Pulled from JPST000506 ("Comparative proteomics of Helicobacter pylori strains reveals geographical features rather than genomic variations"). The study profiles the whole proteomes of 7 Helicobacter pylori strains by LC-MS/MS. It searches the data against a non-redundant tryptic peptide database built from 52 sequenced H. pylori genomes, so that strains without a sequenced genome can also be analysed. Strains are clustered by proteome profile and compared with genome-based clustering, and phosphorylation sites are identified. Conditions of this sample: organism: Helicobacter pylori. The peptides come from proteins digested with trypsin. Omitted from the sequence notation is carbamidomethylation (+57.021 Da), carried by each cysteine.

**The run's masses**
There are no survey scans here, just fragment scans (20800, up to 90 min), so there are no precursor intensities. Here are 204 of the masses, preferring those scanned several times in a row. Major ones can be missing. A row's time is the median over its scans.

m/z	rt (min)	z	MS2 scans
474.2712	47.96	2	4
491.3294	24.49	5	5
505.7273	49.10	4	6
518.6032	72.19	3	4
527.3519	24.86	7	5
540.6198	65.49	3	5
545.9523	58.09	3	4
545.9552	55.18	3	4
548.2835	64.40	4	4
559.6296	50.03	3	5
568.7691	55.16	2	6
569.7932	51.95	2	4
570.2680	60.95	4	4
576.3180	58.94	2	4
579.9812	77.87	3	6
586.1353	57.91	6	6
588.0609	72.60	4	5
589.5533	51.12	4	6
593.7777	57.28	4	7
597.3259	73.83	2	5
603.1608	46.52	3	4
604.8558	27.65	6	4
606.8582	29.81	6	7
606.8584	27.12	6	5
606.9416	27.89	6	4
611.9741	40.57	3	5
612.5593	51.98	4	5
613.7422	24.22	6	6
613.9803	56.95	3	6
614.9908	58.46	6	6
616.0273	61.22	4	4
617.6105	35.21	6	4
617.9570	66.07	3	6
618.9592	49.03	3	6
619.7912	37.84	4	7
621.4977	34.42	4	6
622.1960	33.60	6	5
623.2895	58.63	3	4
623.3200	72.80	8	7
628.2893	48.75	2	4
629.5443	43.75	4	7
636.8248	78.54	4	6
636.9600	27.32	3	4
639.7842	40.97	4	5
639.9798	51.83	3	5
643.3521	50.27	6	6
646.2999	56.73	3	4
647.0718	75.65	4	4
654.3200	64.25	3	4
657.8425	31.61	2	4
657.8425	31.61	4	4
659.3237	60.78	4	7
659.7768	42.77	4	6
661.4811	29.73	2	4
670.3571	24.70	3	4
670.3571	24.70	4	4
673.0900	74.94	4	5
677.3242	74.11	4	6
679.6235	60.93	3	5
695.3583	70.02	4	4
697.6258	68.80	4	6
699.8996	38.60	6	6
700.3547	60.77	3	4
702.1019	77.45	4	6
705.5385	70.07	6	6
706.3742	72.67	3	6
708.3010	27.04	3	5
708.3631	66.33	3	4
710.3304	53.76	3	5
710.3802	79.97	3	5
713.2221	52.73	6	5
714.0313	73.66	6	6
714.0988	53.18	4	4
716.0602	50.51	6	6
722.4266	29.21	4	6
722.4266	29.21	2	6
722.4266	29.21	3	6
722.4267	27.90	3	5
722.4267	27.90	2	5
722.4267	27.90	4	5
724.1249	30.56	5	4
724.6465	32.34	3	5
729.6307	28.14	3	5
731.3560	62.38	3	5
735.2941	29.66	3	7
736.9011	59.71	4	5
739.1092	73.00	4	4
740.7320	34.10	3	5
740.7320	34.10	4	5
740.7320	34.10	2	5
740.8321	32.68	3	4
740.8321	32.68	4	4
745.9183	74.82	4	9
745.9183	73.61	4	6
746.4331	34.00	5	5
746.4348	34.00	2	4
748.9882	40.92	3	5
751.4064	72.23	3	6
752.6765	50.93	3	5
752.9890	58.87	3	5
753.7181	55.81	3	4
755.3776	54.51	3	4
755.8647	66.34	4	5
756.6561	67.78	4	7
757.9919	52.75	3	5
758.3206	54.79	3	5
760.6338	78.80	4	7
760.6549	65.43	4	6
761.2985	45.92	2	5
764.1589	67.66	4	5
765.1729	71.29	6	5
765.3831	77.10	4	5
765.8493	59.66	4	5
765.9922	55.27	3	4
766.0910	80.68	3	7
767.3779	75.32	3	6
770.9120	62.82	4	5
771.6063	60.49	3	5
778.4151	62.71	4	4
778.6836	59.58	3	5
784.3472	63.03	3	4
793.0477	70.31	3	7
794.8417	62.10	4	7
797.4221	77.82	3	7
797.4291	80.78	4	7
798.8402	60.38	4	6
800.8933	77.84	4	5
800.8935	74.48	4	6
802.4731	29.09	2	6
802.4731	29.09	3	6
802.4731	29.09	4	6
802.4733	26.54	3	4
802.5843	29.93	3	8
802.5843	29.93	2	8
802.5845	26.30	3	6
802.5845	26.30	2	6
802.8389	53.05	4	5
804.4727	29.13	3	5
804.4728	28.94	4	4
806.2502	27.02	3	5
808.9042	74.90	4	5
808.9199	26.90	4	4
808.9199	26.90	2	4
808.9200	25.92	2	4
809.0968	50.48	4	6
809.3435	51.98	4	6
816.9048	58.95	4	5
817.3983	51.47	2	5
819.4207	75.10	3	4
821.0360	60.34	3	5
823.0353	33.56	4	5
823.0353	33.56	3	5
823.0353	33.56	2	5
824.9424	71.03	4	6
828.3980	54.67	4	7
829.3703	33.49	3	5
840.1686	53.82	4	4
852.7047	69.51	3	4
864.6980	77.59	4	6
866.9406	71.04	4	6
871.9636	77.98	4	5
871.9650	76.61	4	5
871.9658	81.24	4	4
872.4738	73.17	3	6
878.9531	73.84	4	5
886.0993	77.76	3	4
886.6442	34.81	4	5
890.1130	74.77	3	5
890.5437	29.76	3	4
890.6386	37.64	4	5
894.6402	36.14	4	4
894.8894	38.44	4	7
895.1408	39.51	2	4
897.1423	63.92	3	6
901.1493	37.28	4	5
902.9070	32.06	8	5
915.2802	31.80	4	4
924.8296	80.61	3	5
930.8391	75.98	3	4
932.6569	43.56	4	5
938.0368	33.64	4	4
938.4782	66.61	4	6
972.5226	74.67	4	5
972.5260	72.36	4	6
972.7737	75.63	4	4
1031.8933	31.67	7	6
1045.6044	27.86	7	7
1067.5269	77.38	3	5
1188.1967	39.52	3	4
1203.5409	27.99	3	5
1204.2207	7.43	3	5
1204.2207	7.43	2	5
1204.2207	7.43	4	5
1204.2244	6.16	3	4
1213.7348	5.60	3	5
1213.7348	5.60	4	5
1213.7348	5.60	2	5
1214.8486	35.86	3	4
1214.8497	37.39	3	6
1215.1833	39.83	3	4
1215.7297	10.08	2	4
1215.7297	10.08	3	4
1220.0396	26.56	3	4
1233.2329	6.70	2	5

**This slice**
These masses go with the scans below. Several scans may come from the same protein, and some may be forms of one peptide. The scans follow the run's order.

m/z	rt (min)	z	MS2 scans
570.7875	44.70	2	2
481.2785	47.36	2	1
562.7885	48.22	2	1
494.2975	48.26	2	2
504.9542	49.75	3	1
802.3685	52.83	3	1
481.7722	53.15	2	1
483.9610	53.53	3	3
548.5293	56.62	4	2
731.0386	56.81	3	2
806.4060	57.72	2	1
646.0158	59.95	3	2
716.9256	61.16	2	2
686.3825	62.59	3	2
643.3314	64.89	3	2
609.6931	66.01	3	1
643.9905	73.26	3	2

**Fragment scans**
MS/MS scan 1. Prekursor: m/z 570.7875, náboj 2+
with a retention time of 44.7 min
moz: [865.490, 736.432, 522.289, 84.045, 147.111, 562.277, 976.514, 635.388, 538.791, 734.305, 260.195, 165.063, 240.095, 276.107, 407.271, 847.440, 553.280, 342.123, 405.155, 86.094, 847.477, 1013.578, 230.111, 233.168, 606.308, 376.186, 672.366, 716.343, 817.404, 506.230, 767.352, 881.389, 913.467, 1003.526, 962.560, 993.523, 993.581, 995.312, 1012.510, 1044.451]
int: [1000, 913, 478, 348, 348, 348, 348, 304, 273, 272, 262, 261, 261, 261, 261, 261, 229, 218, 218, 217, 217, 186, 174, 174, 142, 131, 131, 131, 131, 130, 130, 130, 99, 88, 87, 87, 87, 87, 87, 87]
Peak annotations:
147.111  y1
260.195  y2
407.271  y3
522.289  y4
635.388  y5
736.432  y6
993.523  y8
734.305  b6
847.440  y7-H2O
976.514  y8-NH3
562.277  parent-NH3 2+
376.186  internal LDF
84.045  imm. E-H2O
86.094  imm. L/I
Proposed peptides: {"M[Oxidation]QETLDFIK": "99%"}
Protein: a variant or close relative of Iron ABC transporter substrate-binding protein (AA973_06430, A0A1A9HCY4)

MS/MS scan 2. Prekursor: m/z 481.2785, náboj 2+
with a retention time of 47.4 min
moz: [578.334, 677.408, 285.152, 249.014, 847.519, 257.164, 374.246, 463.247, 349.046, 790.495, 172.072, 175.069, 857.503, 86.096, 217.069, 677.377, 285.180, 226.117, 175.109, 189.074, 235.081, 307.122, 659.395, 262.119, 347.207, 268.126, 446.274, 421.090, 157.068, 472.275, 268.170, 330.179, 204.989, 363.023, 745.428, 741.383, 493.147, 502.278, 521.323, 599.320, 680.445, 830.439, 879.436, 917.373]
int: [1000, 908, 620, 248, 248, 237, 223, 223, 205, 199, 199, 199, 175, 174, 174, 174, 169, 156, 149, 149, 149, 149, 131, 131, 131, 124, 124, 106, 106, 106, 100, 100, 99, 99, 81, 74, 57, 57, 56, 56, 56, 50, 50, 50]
Peak annotations:
374.246  y4
521.323  y5
578.334  y6
677.408  y7
790.495  y8
847.519  y9
172.072  b2
285.152  b3
268.126  b3-NH3
257.164  a3
472.275  parent-H2O 2+
86.096  imm. L/I
Proposed peptides: {"NGLVGFGLGK": "99%"}
Protein: Small ribosomal subunit protein uS5 (rpsE, P66572)

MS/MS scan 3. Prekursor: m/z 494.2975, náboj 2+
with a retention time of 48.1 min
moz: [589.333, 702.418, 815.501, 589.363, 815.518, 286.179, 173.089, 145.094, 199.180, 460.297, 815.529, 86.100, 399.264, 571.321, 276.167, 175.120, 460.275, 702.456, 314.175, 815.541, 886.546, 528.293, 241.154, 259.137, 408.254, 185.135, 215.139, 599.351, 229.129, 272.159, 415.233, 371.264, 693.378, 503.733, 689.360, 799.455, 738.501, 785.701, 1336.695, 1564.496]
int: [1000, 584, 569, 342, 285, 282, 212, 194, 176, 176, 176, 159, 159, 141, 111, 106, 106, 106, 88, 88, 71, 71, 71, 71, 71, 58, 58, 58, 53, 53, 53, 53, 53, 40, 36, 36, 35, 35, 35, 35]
Peak annotations:
175.120  y1
276.167  y2
460.297  y4
589.333  y5
702.418  y6
815.501  y7
408.254  y7 2+
886.546  y8
173.089  b2
286.179  b3
399.264  b4
528.293  b5
599.351  b6
259.137  y2-NH3
571.321  y5-H2O
371.264  a4
215.139  internal LT
314.175  internal IEA
Proposed peptides: {"TALIEALTR": "99%"}
Protein: Urease accessory protein UreG (ureG, Q09066)

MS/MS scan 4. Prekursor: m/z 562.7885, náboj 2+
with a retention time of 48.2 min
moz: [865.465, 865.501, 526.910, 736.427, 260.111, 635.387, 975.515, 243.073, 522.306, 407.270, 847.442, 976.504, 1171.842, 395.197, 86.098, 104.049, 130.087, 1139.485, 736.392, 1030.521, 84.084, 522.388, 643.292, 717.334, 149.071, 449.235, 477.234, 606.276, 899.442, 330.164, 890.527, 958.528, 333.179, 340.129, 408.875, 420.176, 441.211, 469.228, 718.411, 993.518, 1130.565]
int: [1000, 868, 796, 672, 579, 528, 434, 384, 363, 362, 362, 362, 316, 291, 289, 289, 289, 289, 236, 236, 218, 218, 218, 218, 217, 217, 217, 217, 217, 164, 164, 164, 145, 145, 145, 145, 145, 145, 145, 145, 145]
Compared with scan 1, the neutral mass is about 16.00 Da lighter. Recurring here: scan 1's y3, y5, y6 and y8.
Peak annotations:
407.270  y3
522.306  y4
635.387  y5
736.427  y6
865.465  y7
993.518  y8
260.111  b2
130.087  y1-NH3
718.411  y6-H2O
847.442  y7-H2O
975.515  y8-H2O
976.504  y8-NH3
86.098  imm. L/I
Proposed peptides: {"MQETLDFIK": "99%"}
Protein: a variant or close relative of Iron ABC transporter substrate-binding protein (AA973_06430, A0A1A9HCY4)

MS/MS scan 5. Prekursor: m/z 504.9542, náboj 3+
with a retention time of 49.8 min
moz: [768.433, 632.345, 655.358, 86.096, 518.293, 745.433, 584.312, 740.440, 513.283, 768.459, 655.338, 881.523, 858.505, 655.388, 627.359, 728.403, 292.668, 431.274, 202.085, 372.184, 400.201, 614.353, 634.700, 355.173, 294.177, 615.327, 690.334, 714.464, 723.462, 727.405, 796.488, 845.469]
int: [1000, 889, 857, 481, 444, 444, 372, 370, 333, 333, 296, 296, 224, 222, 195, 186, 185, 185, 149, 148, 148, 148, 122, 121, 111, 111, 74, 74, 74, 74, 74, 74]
Peak annotations:
518.293  y5
632.345  y6
745.433  y7
858.505  y8
400.201  b3
513.283  b4
584.312  b5
292.668  b5 2+
655.358  b6
768.433  b7
881.523  b8
727.405  y7-H2O
728.403  y7-NH3
627.359  a6
740.440  a7
202.085  internal NS
86.096  imm. L/I
Proposed peptides: {"RNEIAALINSGINK": "90%"}
Protein: Prohibitin family protein (HGK51_01290, A0ABD7CBP3)

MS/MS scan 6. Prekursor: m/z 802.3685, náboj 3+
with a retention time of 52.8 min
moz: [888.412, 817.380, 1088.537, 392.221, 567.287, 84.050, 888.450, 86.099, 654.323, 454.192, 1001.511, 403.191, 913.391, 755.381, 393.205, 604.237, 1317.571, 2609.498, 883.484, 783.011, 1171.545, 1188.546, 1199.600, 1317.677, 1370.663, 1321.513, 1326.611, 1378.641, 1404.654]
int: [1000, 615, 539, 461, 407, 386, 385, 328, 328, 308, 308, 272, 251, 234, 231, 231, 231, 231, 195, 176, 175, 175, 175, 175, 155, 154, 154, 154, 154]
Peak annotations:
392.221  y4
654.323  y6
817.380  y7
888.412  y8
1001.511  y9
1088.537  y10
1317.571  b12
1370.663  y13-H2O
454.192  b4-H2O
567.287  b5-H2O
913.391  b8-NH3
86.099  imm. L/I
Proposed peptides: {"ELDNLSEESGNESIAYDFSSAK": "60%"}
Protein: a variant or close relative of L-serine dehydratase (sdaA, Q9ZMU7), if the peptide is right

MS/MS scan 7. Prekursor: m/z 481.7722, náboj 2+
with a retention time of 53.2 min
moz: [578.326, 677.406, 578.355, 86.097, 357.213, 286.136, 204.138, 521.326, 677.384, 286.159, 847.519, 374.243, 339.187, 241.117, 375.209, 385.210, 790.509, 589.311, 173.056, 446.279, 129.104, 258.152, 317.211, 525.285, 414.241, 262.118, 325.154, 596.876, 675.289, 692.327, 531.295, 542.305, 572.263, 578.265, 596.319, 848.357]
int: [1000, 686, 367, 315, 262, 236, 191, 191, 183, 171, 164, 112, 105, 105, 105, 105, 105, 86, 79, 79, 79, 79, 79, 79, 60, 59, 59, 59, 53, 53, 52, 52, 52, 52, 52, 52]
Against scan 2, this peptide measures about 0.99 Da heavier. Shared peaks include scan 2's y4, y6, y7 and y9. Moved by the same mass: scan 2's b2 to 173.056, b3 to 286.136.
Peak annotations:
204.138  y2
374.243  y4
578.326  y6
677.406  y7
847.519  y9
173.056  b2
286.136  b3
385.210  b4
589.311  b6
129.104  y1-H2O
357.213  y4-NH3
572.263  b6-NH3
86.097  imm. L/I
Proposed peptides: {"N[Deamidated]GLVGFGLGK": "98%"}
Protein: Small ribosomal subunit protein uS5 (rpsE, P66572)

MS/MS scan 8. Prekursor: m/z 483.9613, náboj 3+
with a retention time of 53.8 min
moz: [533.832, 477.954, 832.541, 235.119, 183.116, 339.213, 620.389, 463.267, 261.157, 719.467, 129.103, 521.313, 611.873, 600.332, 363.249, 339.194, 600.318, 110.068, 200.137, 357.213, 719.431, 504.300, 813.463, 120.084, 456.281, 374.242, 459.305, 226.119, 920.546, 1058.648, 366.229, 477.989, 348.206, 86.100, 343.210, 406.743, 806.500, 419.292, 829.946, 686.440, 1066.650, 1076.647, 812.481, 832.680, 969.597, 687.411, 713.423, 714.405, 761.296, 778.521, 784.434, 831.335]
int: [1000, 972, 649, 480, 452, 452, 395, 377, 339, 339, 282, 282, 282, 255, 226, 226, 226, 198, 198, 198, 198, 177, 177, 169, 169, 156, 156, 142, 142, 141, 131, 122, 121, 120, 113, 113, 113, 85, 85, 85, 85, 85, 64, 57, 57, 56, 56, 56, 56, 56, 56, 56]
Peak annotations:
261.157  y2
374.242  y3
521.313  y4
620.389  y5
832.541  y7
969.597  y8
1066.650  y9
533.832  y9 2+
611.873  y11 2+
1076.647  b10
129.103  y1-H2O
357.213  y3-NH3
463.267  b5-H2O
600.318  b6-H2O
713.423  b7-H2O
714.405  b7-NH3
812.481  b8-H2O
813.463  b8-NH3
406.743  b8-H2O 2+
456.281  b9-H2O 2+
200.137  a2
477.954  parent-H2O 3+
235.119  internal PH
348.206  internal PHI
86.100  imm. L/I
120.084  imm. F
Proposed peptides: {"QVGVPHIVVFLNK": "99%"}
Protein: Elongation factor Tu (tuf, P56003)

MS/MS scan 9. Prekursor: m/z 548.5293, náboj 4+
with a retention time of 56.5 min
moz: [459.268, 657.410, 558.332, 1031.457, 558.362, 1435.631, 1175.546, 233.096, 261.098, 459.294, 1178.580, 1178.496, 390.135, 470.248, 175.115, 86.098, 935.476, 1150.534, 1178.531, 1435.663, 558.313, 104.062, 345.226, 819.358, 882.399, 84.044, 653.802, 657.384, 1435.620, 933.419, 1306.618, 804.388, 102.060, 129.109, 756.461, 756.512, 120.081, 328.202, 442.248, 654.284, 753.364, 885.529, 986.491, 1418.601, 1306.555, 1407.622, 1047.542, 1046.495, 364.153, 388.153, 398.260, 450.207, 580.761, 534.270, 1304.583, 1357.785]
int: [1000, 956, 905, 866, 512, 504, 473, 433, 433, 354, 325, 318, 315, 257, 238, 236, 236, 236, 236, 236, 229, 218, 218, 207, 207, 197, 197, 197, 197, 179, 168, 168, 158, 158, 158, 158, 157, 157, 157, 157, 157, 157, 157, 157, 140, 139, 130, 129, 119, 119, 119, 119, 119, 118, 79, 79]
Peak annotations:
345.226  y3
459.268  y4
558.332  y5
657.410  y6
756.461  y7
885.529  y8
390.135  b3
1031.457  b8
1178.531  b9
1306.555  b10
653.802  b10 2+
1435.620  b11
328.202  y3-NH3
442.248  y4-NH3
580.761  b9-H2O 2+
1418.601  b11-NH3
233.096  a2
1407.622  a11
84.044  imm. E-H2O
86.098  imm. L/I
120.081  imm. F
Proposed peptides: {"MEEINREEFQEVVVNIGR": "99%"}
Protein: Small ribosomal subunit protein uS5 (rpsE, P66572)

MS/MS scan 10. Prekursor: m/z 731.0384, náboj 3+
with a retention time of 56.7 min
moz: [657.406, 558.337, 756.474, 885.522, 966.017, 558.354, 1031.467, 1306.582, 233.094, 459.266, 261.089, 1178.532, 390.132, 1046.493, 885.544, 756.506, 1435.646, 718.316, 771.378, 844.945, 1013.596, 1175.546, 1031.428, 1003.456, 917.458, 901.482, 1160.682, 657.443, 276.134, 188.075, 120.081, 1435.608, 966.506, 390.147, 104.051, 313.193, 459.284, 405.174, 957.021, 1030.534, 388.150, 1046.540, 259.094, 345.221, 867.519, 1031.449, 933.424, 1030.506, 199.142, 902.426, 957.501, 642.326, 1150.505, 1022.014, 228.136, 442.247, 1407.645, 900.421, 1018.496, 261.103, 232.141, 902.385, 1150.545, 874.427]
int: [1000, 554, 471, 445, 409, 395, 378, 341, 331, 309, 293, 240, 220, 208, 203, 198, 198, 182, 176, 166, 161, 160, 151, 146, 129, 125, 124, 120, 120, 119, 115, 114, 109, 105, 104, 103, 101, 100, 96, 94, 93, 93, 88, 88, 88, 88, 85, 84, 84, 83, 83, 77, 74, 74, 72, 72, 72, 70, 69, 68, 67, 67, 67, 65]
Same neutral mass as scan 9, at another charge and at about the same time. The peaks in common include scan 9's b10, b11, y3, y4, y5, y6, y7 and y8.
Peak annotations:
232.141  y2
345.221  y3
459.266  y4
558.337  y5
657.406  y6
756.474  y7
885.522  y8
844.945  y14 2+
901.482  y15 2+
966.017  y16 2+
1030.534  y17 2+
261.089  b2
390.132  b3
1031.449  b8
1178.532  b9
1306.582  b10
1435.608  b11
718.316  b11 2+
442.247  y4-NH3
867.519  y8-H2O
957.501  y16-NH3 2+
1022.014  y17-NH3 2+
233.094  a2
1003.456  a8
228.136  internal IN
259.094  internal EE
276.134  internal FQ
104.051  imm. M
120.081  imm. F
Proposed peptides: {"MEEINREEFQEVVVNIGR": "99%"}
Protein: Small ribosomal subunit protein uS5 (rpsE, P66572)

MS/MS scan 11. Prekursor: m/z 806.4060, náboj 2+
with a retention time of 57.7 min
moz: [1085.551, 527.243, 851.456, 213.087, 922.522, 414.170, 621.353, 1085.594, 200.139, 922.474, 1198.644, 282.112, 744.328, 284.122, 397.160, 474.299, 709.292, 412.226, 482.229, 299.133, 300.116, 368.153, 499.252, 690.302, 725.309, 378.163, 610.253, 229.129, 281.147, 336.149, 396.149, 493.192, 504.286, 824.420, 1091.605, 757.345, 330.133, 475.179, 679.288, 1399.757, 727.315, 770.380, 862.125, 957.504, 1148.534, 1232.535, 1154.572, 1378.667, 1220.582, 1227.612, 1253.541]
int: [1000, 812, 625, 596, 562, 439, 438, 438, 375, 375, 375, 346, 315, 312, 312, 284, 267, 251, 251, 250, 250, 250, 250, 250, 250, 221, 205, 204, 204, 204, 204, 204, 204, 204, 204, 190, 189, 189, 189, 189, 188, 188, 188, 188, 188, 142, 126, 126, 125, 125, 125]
Peak annotations:
474.299  y4
621.353  y5
851.456  y7
922.474  y8
1085.551  y9
1198.644  y10
213.087  b2
300.116  b3
414.170  b4
527.243  b5
690.302  b6
1253.541  b11
282.112  b3-H2O
396.149  b4-H2O
744.328  b7-NH3
499.252  a5
299.133  internal PSN
378.163  internal TEF
493.192  internal TEFD
Proposed peptides: {"DPSNLYATEFDIVK": "99%"}
Protein: Lipoprotein (EC547_01395, A0AB37V165)

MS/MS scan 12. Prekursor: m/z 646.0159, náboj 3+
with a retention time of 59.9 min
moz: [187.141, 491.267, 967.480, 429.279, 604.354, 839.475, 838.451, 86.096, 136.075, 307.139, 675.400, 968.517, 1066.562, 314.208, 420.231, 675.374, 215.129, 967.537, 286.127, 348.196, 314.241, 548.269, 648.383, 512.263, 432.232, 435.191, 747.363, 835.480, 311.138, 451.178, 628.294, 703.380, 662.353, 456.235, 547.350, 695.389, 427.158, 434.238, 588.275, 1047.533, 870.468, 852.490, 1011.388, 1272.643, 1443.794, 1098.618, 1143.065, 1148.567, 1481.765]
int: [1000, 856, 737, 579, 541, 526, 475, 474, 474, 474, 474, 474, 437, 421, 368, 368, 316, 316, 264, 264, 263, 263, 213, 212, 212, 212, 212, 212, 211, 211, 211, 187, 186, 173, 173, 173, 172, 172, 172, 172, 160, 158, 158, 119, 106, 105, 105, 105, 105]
Peak annotations:
307.139  y2
420.231  y3
491.267  y4
604.354  y5
675.374  y6
838.451  y7
967.480  y8
1066.562  y9
314.208  b3
870.468  b10
187.141  a2
968.517  parent 2+
86.096  imm. L/I
136.075  imm. Y
Proposed peptides: {"TLVIGGGNSAVEYAIALCK": "99%"}
Protein: NAD(P)/FAD-dependent oxidoreductase (RGC53_06330, A0AAW8XE08)

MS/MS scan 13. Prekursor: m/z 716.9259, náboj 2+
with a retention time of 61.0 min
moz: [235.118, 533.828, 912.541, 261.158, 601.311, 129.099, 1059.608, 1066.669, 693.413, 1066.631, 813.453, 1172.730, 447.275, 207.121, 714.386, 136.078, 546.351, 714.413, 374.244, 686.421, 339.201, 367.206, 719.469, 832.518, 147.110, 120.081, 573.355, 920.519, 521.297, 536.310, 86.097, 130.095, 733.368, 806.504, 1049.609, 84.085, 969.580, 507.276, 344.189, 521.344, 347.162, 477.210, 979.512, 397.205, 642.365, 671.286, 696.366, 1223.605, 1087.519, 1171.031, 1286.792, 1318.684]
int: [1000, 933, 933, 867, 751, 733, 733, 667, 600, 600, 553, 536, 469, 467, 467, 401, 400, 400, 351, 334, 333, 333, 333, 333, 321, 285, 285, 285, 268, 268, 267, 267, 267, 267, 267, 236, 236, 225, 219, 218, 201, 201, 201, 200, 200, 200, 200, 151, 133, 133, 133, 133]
Compared with scan 8, the neutral mass is about 17.02 Da lighter. The peaks in common include that scan's y2, y3, y8, y9 and y9 2+. Shifted by that mass: that scan's b10 to 1059.608.
Peak annotations:
261.158  y2
374.244  y3
832.518  y7
969.580  y8
1066.631  y9
533.828  y9 2+
601.311  b6
714.386  b7
813.453  b8
912.541  b9
1059.608  b10
1049.609  y9-NH3
521.297  b10-H2O 2+
447.275  internal VPHI
693.413  internal PHIVVF
86.097  imm. L/I
120.081  imm. F
Proposed peptides: {"[Gln->pyro-Glu]-QVGVPHIVVFLNK": "99%"}
Protein: Elongation factor Tu (tuf, P56003)

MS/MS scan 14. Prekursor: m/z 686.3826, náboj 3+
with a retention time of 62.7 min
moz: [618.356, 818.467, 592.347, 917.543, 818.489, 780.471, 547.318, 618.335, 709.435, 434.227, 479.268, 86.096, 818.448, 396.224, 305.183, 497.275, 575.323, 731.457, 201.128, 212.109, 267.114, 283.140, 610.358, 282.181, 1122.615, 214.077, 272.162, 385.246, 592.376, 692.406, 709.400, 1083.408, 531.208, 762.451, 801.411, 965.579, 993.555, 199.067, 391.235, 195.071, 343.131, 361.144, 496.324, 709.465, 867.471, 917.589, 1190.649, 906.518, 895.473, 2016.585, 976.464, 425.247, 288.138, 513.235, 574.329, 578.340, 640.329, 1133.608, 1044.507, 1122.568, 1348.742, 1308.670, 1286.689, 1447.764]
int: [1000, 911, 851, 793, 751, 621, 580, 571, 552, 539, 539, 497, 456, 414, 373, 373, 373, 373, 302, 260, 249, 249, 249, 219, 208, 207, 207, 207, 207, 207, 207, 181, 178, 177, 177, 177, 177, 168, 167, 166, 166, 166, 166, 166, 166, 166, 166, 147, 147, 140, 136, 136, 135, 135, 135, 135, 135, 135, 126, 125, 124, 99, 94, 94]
Peak annotations:
305.183  y3
434.227  y4
547.318  y5
618.356  y6
818.467  y8
917.543  y9
1133.608  y11
1190.649  y12
1447.764  y15
283.140  b3
396.224  b4
497.275  b5
610.358  b6
709.435  b7
780.471  b8
201.128  y2-NH3
479.268  b5-H2O
592.347  b6-H2O
692.406  b7-NH3
762.451  b8-H2O
906.518  b10-H2O
993.555  b11-H2O
1122.568  b12-H2O
1308.670  b14-H2O
272.162  internal SLA
282.181  internal PAI
385.246  internal TLVA
86.096  imm. L/I
Proposed peptides: {"NPAITLVASGSEVSLALESAK": "99%"}
Protein: a variant or close relative of Transketolase (tkt, A0A7K1NYU6)

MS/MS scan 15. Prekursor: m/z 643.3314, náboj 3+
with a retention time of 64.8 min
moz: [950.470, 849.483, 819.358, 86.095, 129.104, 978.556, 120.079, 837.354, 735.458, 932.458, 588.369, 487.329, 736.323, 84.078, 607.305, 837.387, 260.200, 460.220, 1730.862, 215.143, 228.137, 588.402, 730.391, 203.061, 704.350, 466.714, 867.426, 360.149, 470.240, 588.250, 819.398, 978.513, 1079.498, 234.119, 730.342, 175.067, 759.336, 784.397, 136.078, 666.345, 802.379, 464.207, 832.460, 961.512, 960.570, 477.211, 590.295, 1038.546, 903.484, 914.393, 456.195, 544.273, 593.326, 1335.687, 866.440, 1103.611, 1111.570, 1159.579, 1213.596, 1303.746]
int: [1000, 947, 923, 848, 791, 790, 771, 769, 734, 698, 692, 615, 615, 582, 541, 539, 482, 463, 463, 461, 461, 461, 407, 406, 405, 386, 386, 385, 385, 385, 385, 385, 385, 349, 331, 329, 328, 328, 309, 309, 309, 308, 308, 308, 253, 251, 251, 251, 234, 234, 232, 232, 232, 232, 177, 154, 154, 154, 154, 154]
Peak annotations:
260.200  y2
487.329  y4
588.369  y5
849.483  y7
978.513  y8
736.323  b6
837.354  b7
1079.498  b9
129.104  y1-H2O
832.460  y7-NH3
961.512  y8-NH3
460.220  b4-H2O
360.149  b6-NH3 2+
819.358  b7-H2O
466.714  b8-H2O 2+
477.211  internal NFTN
86.095  imm. L/I
120.079  imm. F
Proposed peptides: {"DSFKEETLENFTNLLK": "90%"}
Protein: NAD(P)/FAD-dependent oxidoreductase (RGC53_06330, A0AAW8XE08)

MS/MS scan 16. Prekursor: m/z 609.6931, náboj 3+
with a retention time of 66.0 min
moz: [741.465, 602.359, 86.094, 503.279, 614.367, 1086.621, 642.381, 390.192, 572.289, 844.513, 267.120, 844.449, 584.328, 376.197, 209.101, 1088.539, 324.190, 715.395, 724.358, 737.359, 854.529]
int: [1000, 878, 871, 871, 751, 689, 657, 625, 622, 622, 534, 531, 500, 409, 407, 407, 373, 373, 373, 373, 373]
Peak annotations:
390.192  y3
503.279  y4
602.359  y5
1086.621  y9
642.381  b6
741.465  b7
854.529  b8
584.328  y10-H2O 2+
86.094  imm. L/I
Proposed peptides: {"TGKIEIVLEELVIENK": "90%"}
Protein: Aspartate--tRNA(Asp/Asn) ligase (aspS, Q9ZLL9)

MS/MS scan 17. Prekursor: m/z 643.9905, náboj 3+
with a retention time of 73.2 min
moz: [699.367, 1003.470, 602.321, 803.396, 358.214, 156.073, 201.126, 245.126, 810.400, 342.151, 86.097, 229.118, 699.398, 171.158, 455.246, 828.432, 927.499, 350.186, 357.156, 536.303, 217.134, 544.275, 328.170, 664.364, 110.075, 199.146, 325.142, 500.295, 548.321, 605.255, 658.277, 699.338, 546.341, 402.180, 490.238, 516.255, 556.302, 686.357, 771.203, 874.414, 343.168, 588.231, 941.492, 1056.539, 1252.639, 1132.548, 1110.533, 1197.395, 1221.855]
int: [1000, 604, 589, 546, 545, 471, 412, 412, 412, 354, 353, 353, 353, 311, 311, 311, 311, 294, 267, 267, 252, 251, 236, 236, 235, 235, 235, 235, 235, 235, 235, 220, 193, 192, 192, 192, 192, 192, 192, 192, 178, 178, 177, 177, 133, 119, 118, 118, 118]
Peak annotations:
342.151  y2
455.246  y3
699.367  y5
350.186  y5 2+
199.146  b2
803.396  b7
874.414  b8
1003.470  b9
810.400  y6-H2O
556.302  b5-H2O
358.214  internal PFL
86.097  imm. L/I
Proposed peptides: {"VVFDLNDAEVEPFLWH": "90%"}
Protein: a variant or close relative of Iron ABC transporter substrate-binding protein (AA973_06430, A0A1A9HCY4)

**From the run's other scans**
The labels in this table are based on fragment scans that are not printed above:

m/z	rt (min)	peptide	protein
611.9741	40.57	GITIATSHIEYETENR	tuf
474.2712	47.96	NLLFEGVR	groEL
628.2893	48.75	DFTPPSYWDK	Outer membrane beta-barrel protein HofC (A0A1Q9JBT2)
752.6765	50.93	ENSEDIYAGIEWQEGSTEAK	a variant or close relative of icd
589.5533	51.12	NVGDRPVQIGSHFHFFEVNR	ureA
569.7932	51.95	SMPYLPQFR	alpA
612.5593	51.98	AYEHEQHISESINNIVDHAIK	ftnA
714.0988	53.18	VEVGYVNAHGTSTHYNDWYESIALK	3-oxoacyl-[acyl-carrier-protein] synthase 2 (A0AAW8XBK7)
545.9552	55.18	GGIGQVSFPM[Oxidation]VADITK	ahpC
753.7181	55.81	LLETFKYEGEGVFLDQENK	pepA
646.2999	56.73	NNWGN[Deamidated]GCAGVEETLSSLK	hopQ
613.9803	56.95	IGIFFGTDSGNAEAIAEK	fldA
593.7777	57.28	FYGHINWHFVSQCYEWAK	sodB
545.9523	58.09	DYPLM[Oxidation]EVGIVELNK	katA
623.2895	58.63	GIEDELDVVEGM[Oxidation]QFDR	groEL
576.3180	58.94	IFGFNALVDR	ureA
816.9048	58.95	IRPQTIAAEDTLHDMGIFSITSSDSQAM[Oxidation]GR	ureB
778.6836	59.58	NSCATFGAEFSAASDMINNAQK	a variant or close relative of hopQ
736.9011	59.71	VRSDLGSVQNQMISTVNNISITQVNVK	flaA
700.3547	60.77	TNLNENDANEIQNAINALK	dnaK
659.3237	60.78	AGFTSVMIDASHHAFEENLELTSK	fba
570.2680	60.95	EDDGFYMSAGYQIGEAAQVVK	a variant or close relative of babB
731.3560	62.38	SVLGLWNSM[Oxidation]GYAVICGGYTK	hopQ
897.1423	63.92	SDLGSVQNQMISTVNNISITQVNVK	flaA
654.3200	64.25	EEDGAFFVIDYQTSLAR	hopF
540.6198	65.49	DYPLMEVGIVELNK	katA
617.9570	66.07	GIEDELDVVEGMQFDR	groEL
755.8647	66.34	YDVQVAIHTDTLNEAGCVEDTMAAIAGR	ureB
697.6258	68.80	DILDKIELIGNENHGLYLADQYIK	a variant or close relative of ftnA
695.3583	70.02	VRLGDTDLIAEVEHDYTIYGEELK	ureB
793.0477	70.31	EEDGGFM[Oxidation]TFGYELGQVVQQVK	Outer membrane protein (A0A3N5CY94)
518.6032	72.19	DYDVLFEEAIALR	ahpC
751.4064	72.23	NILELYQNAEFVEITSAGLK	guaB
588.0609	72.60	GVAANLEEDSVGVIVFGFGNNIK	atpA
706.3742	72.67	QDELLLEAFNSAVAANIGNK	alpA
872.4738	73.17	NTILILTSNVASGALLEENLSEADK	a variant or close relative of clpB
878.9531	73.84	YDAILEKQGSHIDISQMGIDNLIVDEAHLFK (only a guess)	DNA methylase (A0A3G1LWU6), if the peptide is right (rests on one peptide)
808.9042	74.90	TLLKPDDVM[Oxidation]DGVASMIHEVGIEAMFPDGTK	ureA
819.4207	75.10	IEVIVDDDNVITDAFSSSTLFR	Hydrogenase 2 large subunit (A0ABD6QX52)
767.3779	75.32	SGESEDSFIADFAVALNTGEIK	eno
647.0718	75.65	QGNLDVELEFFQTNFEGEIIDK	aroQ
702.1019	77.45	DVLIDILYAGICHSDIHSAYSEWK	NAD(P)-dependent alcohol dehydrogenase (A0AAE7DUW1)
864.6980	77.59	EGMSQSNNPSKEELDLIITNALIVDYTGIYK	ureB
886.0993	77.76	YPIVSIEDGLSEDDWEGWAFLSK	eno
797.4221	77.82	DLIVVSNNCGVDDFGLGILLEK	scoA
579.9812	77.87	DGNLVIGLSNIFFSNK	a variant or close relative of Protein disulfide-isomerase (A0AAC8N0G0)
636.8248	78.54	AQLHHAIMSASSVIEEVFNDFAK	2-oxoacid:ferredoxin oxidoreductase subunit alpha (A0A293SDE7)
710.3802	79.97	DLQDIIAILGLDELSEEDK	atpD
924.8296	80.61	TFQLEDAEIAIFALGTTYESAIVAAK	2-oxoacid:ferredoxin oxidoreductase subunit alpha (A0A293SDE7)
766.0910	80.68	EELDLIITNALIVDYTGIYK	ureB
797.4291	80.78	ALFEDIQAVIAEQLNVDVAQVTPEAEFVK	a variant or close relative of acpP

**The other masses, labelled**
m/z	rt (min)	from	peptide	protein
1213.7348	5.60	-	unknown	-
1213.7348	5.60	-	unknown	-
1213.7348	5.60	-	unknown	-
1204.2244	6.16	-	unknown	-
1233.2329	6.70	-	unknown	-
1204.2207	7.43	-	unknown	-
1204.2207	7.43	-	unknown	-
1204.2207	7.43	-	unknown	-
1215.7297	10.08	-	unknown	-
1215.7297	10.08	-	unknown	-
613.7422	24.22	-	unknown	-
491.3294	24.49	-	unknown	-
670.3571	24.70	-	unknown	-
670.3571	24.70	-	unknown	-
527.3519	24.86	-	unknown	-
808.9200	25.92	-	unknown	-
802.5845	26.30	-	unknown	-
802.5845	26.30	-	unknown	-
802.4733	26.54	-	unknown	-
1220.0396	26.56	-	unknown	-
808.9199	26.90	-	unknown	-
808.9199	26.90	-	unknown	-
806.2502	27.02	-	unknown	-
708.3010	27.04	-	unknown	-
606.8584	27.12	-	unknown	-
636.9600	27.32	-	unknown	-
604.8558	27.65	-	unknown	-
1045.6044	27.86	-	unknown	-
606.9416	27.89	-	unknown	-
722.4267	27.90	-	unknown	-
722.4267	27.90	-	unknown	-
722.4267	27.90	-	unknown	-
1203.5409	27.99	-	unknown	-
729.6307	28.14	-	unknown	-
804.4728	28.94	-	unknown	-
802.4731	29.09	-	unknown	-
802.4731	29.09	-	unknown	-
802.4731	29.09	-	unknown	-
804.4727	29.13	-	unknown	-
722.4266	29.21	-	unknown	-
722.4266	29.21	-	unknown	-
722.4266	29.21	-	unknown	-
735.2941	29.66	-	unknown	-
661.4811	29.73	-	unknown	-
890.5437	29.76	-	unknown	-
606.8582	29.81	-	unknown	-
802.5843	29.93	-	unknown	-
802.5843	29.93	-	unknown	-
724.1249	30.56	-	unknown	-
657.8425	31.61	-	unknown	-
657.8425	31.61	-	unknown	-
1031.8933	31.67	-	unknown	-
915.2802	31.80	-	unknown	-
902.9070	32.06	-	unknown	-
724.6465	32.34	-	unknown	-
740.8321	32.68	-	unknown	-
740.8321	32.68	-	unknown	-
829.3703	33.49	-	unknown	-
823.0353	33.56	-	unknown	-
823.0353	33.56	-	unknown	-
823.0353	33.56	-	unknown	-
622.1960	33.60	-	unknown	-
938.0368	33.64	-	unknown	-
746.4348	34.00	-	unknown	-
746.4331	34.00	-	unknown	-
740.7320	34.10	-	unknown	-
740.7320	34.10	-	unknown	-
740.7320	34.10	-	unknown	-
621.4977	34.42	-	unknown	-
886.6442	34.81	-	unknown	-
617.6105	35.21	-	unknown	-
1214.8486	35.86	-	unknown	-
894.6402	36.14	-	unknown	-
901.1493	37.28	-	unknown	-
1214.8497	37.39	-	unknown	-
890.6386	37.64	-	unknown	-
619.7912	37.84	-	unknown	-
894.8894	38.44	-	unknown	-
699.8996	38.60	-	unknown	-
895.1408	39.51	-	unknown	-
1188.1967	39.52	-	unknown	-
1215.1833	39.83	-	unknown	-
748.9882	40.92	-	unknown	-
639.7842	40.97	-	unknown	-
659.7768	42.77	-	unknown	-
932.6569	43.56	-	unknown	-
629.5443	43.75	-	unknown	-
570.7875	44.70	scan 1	M[Oxidation]QETLDFIK	a variant or close relative of Iron ABC transporter substrate-binding protein (A0A1A9HCY4)
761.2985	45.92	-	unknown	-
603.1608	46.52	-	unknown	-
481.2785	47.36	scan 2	NGLVGFGLGK	rpsE
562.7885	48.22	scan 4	MQETLDFIK	a variant or close relative of Iron ABC transporter substrate-binding protein (A0A1A9HCY4)
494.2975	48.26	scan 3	TALIEALTR	ureG
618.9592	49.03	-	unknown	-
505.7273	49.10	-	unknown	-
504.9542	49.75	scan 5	RNEIAALINSGINK	Prohibitin family protein (A0ABD7CBP3)
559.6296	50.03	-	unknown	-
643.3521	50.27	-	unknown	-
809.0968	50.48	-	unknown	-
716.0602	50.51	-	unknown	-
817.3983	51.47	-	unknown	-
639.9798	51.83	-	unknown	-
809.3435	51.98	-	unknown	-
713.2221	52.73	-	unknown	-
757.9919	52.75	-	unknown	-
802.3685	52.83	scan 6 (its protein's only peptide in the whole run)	ELDNLSEESGNESIAYDFSSAK (uncertain)	a variant or close relative of sdaA, if the peptide is right (rests on one peptide)
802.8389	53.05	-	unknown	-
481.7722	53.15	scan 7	N[Deamidated]GLVGFGLGK	rpsE
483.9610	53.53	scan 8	QVGVPHIVVFLNK	tuf
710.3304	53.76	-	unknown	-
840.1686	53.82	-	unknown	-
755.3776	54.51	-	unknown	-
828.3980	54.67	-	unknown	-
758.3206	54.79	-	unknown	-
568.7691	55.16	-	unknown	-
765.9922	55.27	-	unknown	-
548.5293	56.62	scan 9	MEEINREEFQEVVVNIGR	rpsE
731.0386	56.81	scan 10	MEEINREEFQEVVVNIGR	rpsE
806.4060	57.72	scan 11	DPSNLYATEFDIVK	Lipoprotein (A0AB37V165)
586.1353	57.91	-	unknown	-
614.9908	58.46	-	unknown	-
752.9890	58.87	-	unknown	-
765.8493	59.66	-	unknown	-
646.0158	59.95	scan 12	TLVIGGGNSAVEYAIALCK	NAD(P)/FAD-dependent oxidoreductase (A0AAW8XE08)
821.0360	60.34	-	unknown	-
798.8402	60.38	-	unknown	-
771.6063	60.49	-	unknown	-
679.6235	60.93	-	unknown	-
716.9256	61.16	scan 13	[Gln->pyro-Glu]-QVGVPHIVVFLNK	tuf
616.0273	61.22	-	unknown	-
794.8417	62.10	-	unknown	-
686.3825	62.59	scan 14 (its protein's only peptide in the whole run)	NPAITLVASGSEVSLALESAK	a variant or close relative of tkt (rests on one peptide)
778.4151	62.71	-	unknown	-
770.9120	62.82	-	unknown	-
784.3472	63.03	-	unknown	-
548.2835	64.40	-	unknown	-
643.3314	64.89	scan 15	DSFKEETLENFTNLLK	NAD(P)/FAD-dependent oxidoreductase (A0AAW8XE08)
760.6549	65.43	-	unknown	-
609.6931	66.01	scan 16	TGKIEIVLEELVIENK	aspS
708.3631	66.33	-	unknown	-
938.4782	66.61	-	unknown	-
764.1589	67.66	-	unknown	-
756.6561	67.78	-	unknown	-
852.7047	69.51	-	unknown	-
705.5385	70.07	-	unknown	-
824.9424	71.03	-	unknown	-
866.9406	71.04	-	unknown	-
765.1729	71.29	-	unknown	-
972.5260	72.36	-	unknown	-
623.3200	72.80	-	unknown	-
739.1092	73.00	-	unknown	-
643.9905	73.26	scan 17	VVFDLNDAEVEPFLWH	a variant or close relative of Iron ABC transporter substrate-binding protein (A0A1A9HCY4)
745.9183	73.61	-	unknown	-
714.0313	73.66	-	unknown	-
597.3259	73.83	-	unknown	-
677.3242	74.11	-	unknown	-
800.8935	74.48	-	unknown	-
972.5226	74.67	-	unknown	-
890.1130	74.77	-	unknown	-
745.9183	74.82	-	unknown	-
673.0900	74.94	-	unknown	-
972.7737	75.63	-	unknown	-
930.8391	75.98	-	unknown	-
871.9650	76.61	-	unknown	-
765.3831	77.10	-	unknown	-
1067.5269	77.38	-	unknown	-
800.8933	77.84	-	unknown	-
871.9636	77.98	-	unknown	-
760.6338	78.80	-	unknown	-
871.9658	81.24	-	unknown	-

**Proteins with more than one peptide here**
- Scans 1, 4 and 17: 2 peptides of Iron ABC transporter substrate-binding protein (AA973_06430, A0A1A9HCY4) or of its close relatives.
- Scans 2, 7, 9 and 10: 2 peptides of Small ribosomal subunit protein uS5 (rpsE, P66572). These scans cover residues 1-18 and 41-50 of its 147 residues.
- Scans 12 and 15: 2 peptides of NAD(P)/FAD-dependent oxidoreductase (RGC53_06330, A0AAW8XE08). These scans cover residues 74-89 and 165-183 of its 324 residues.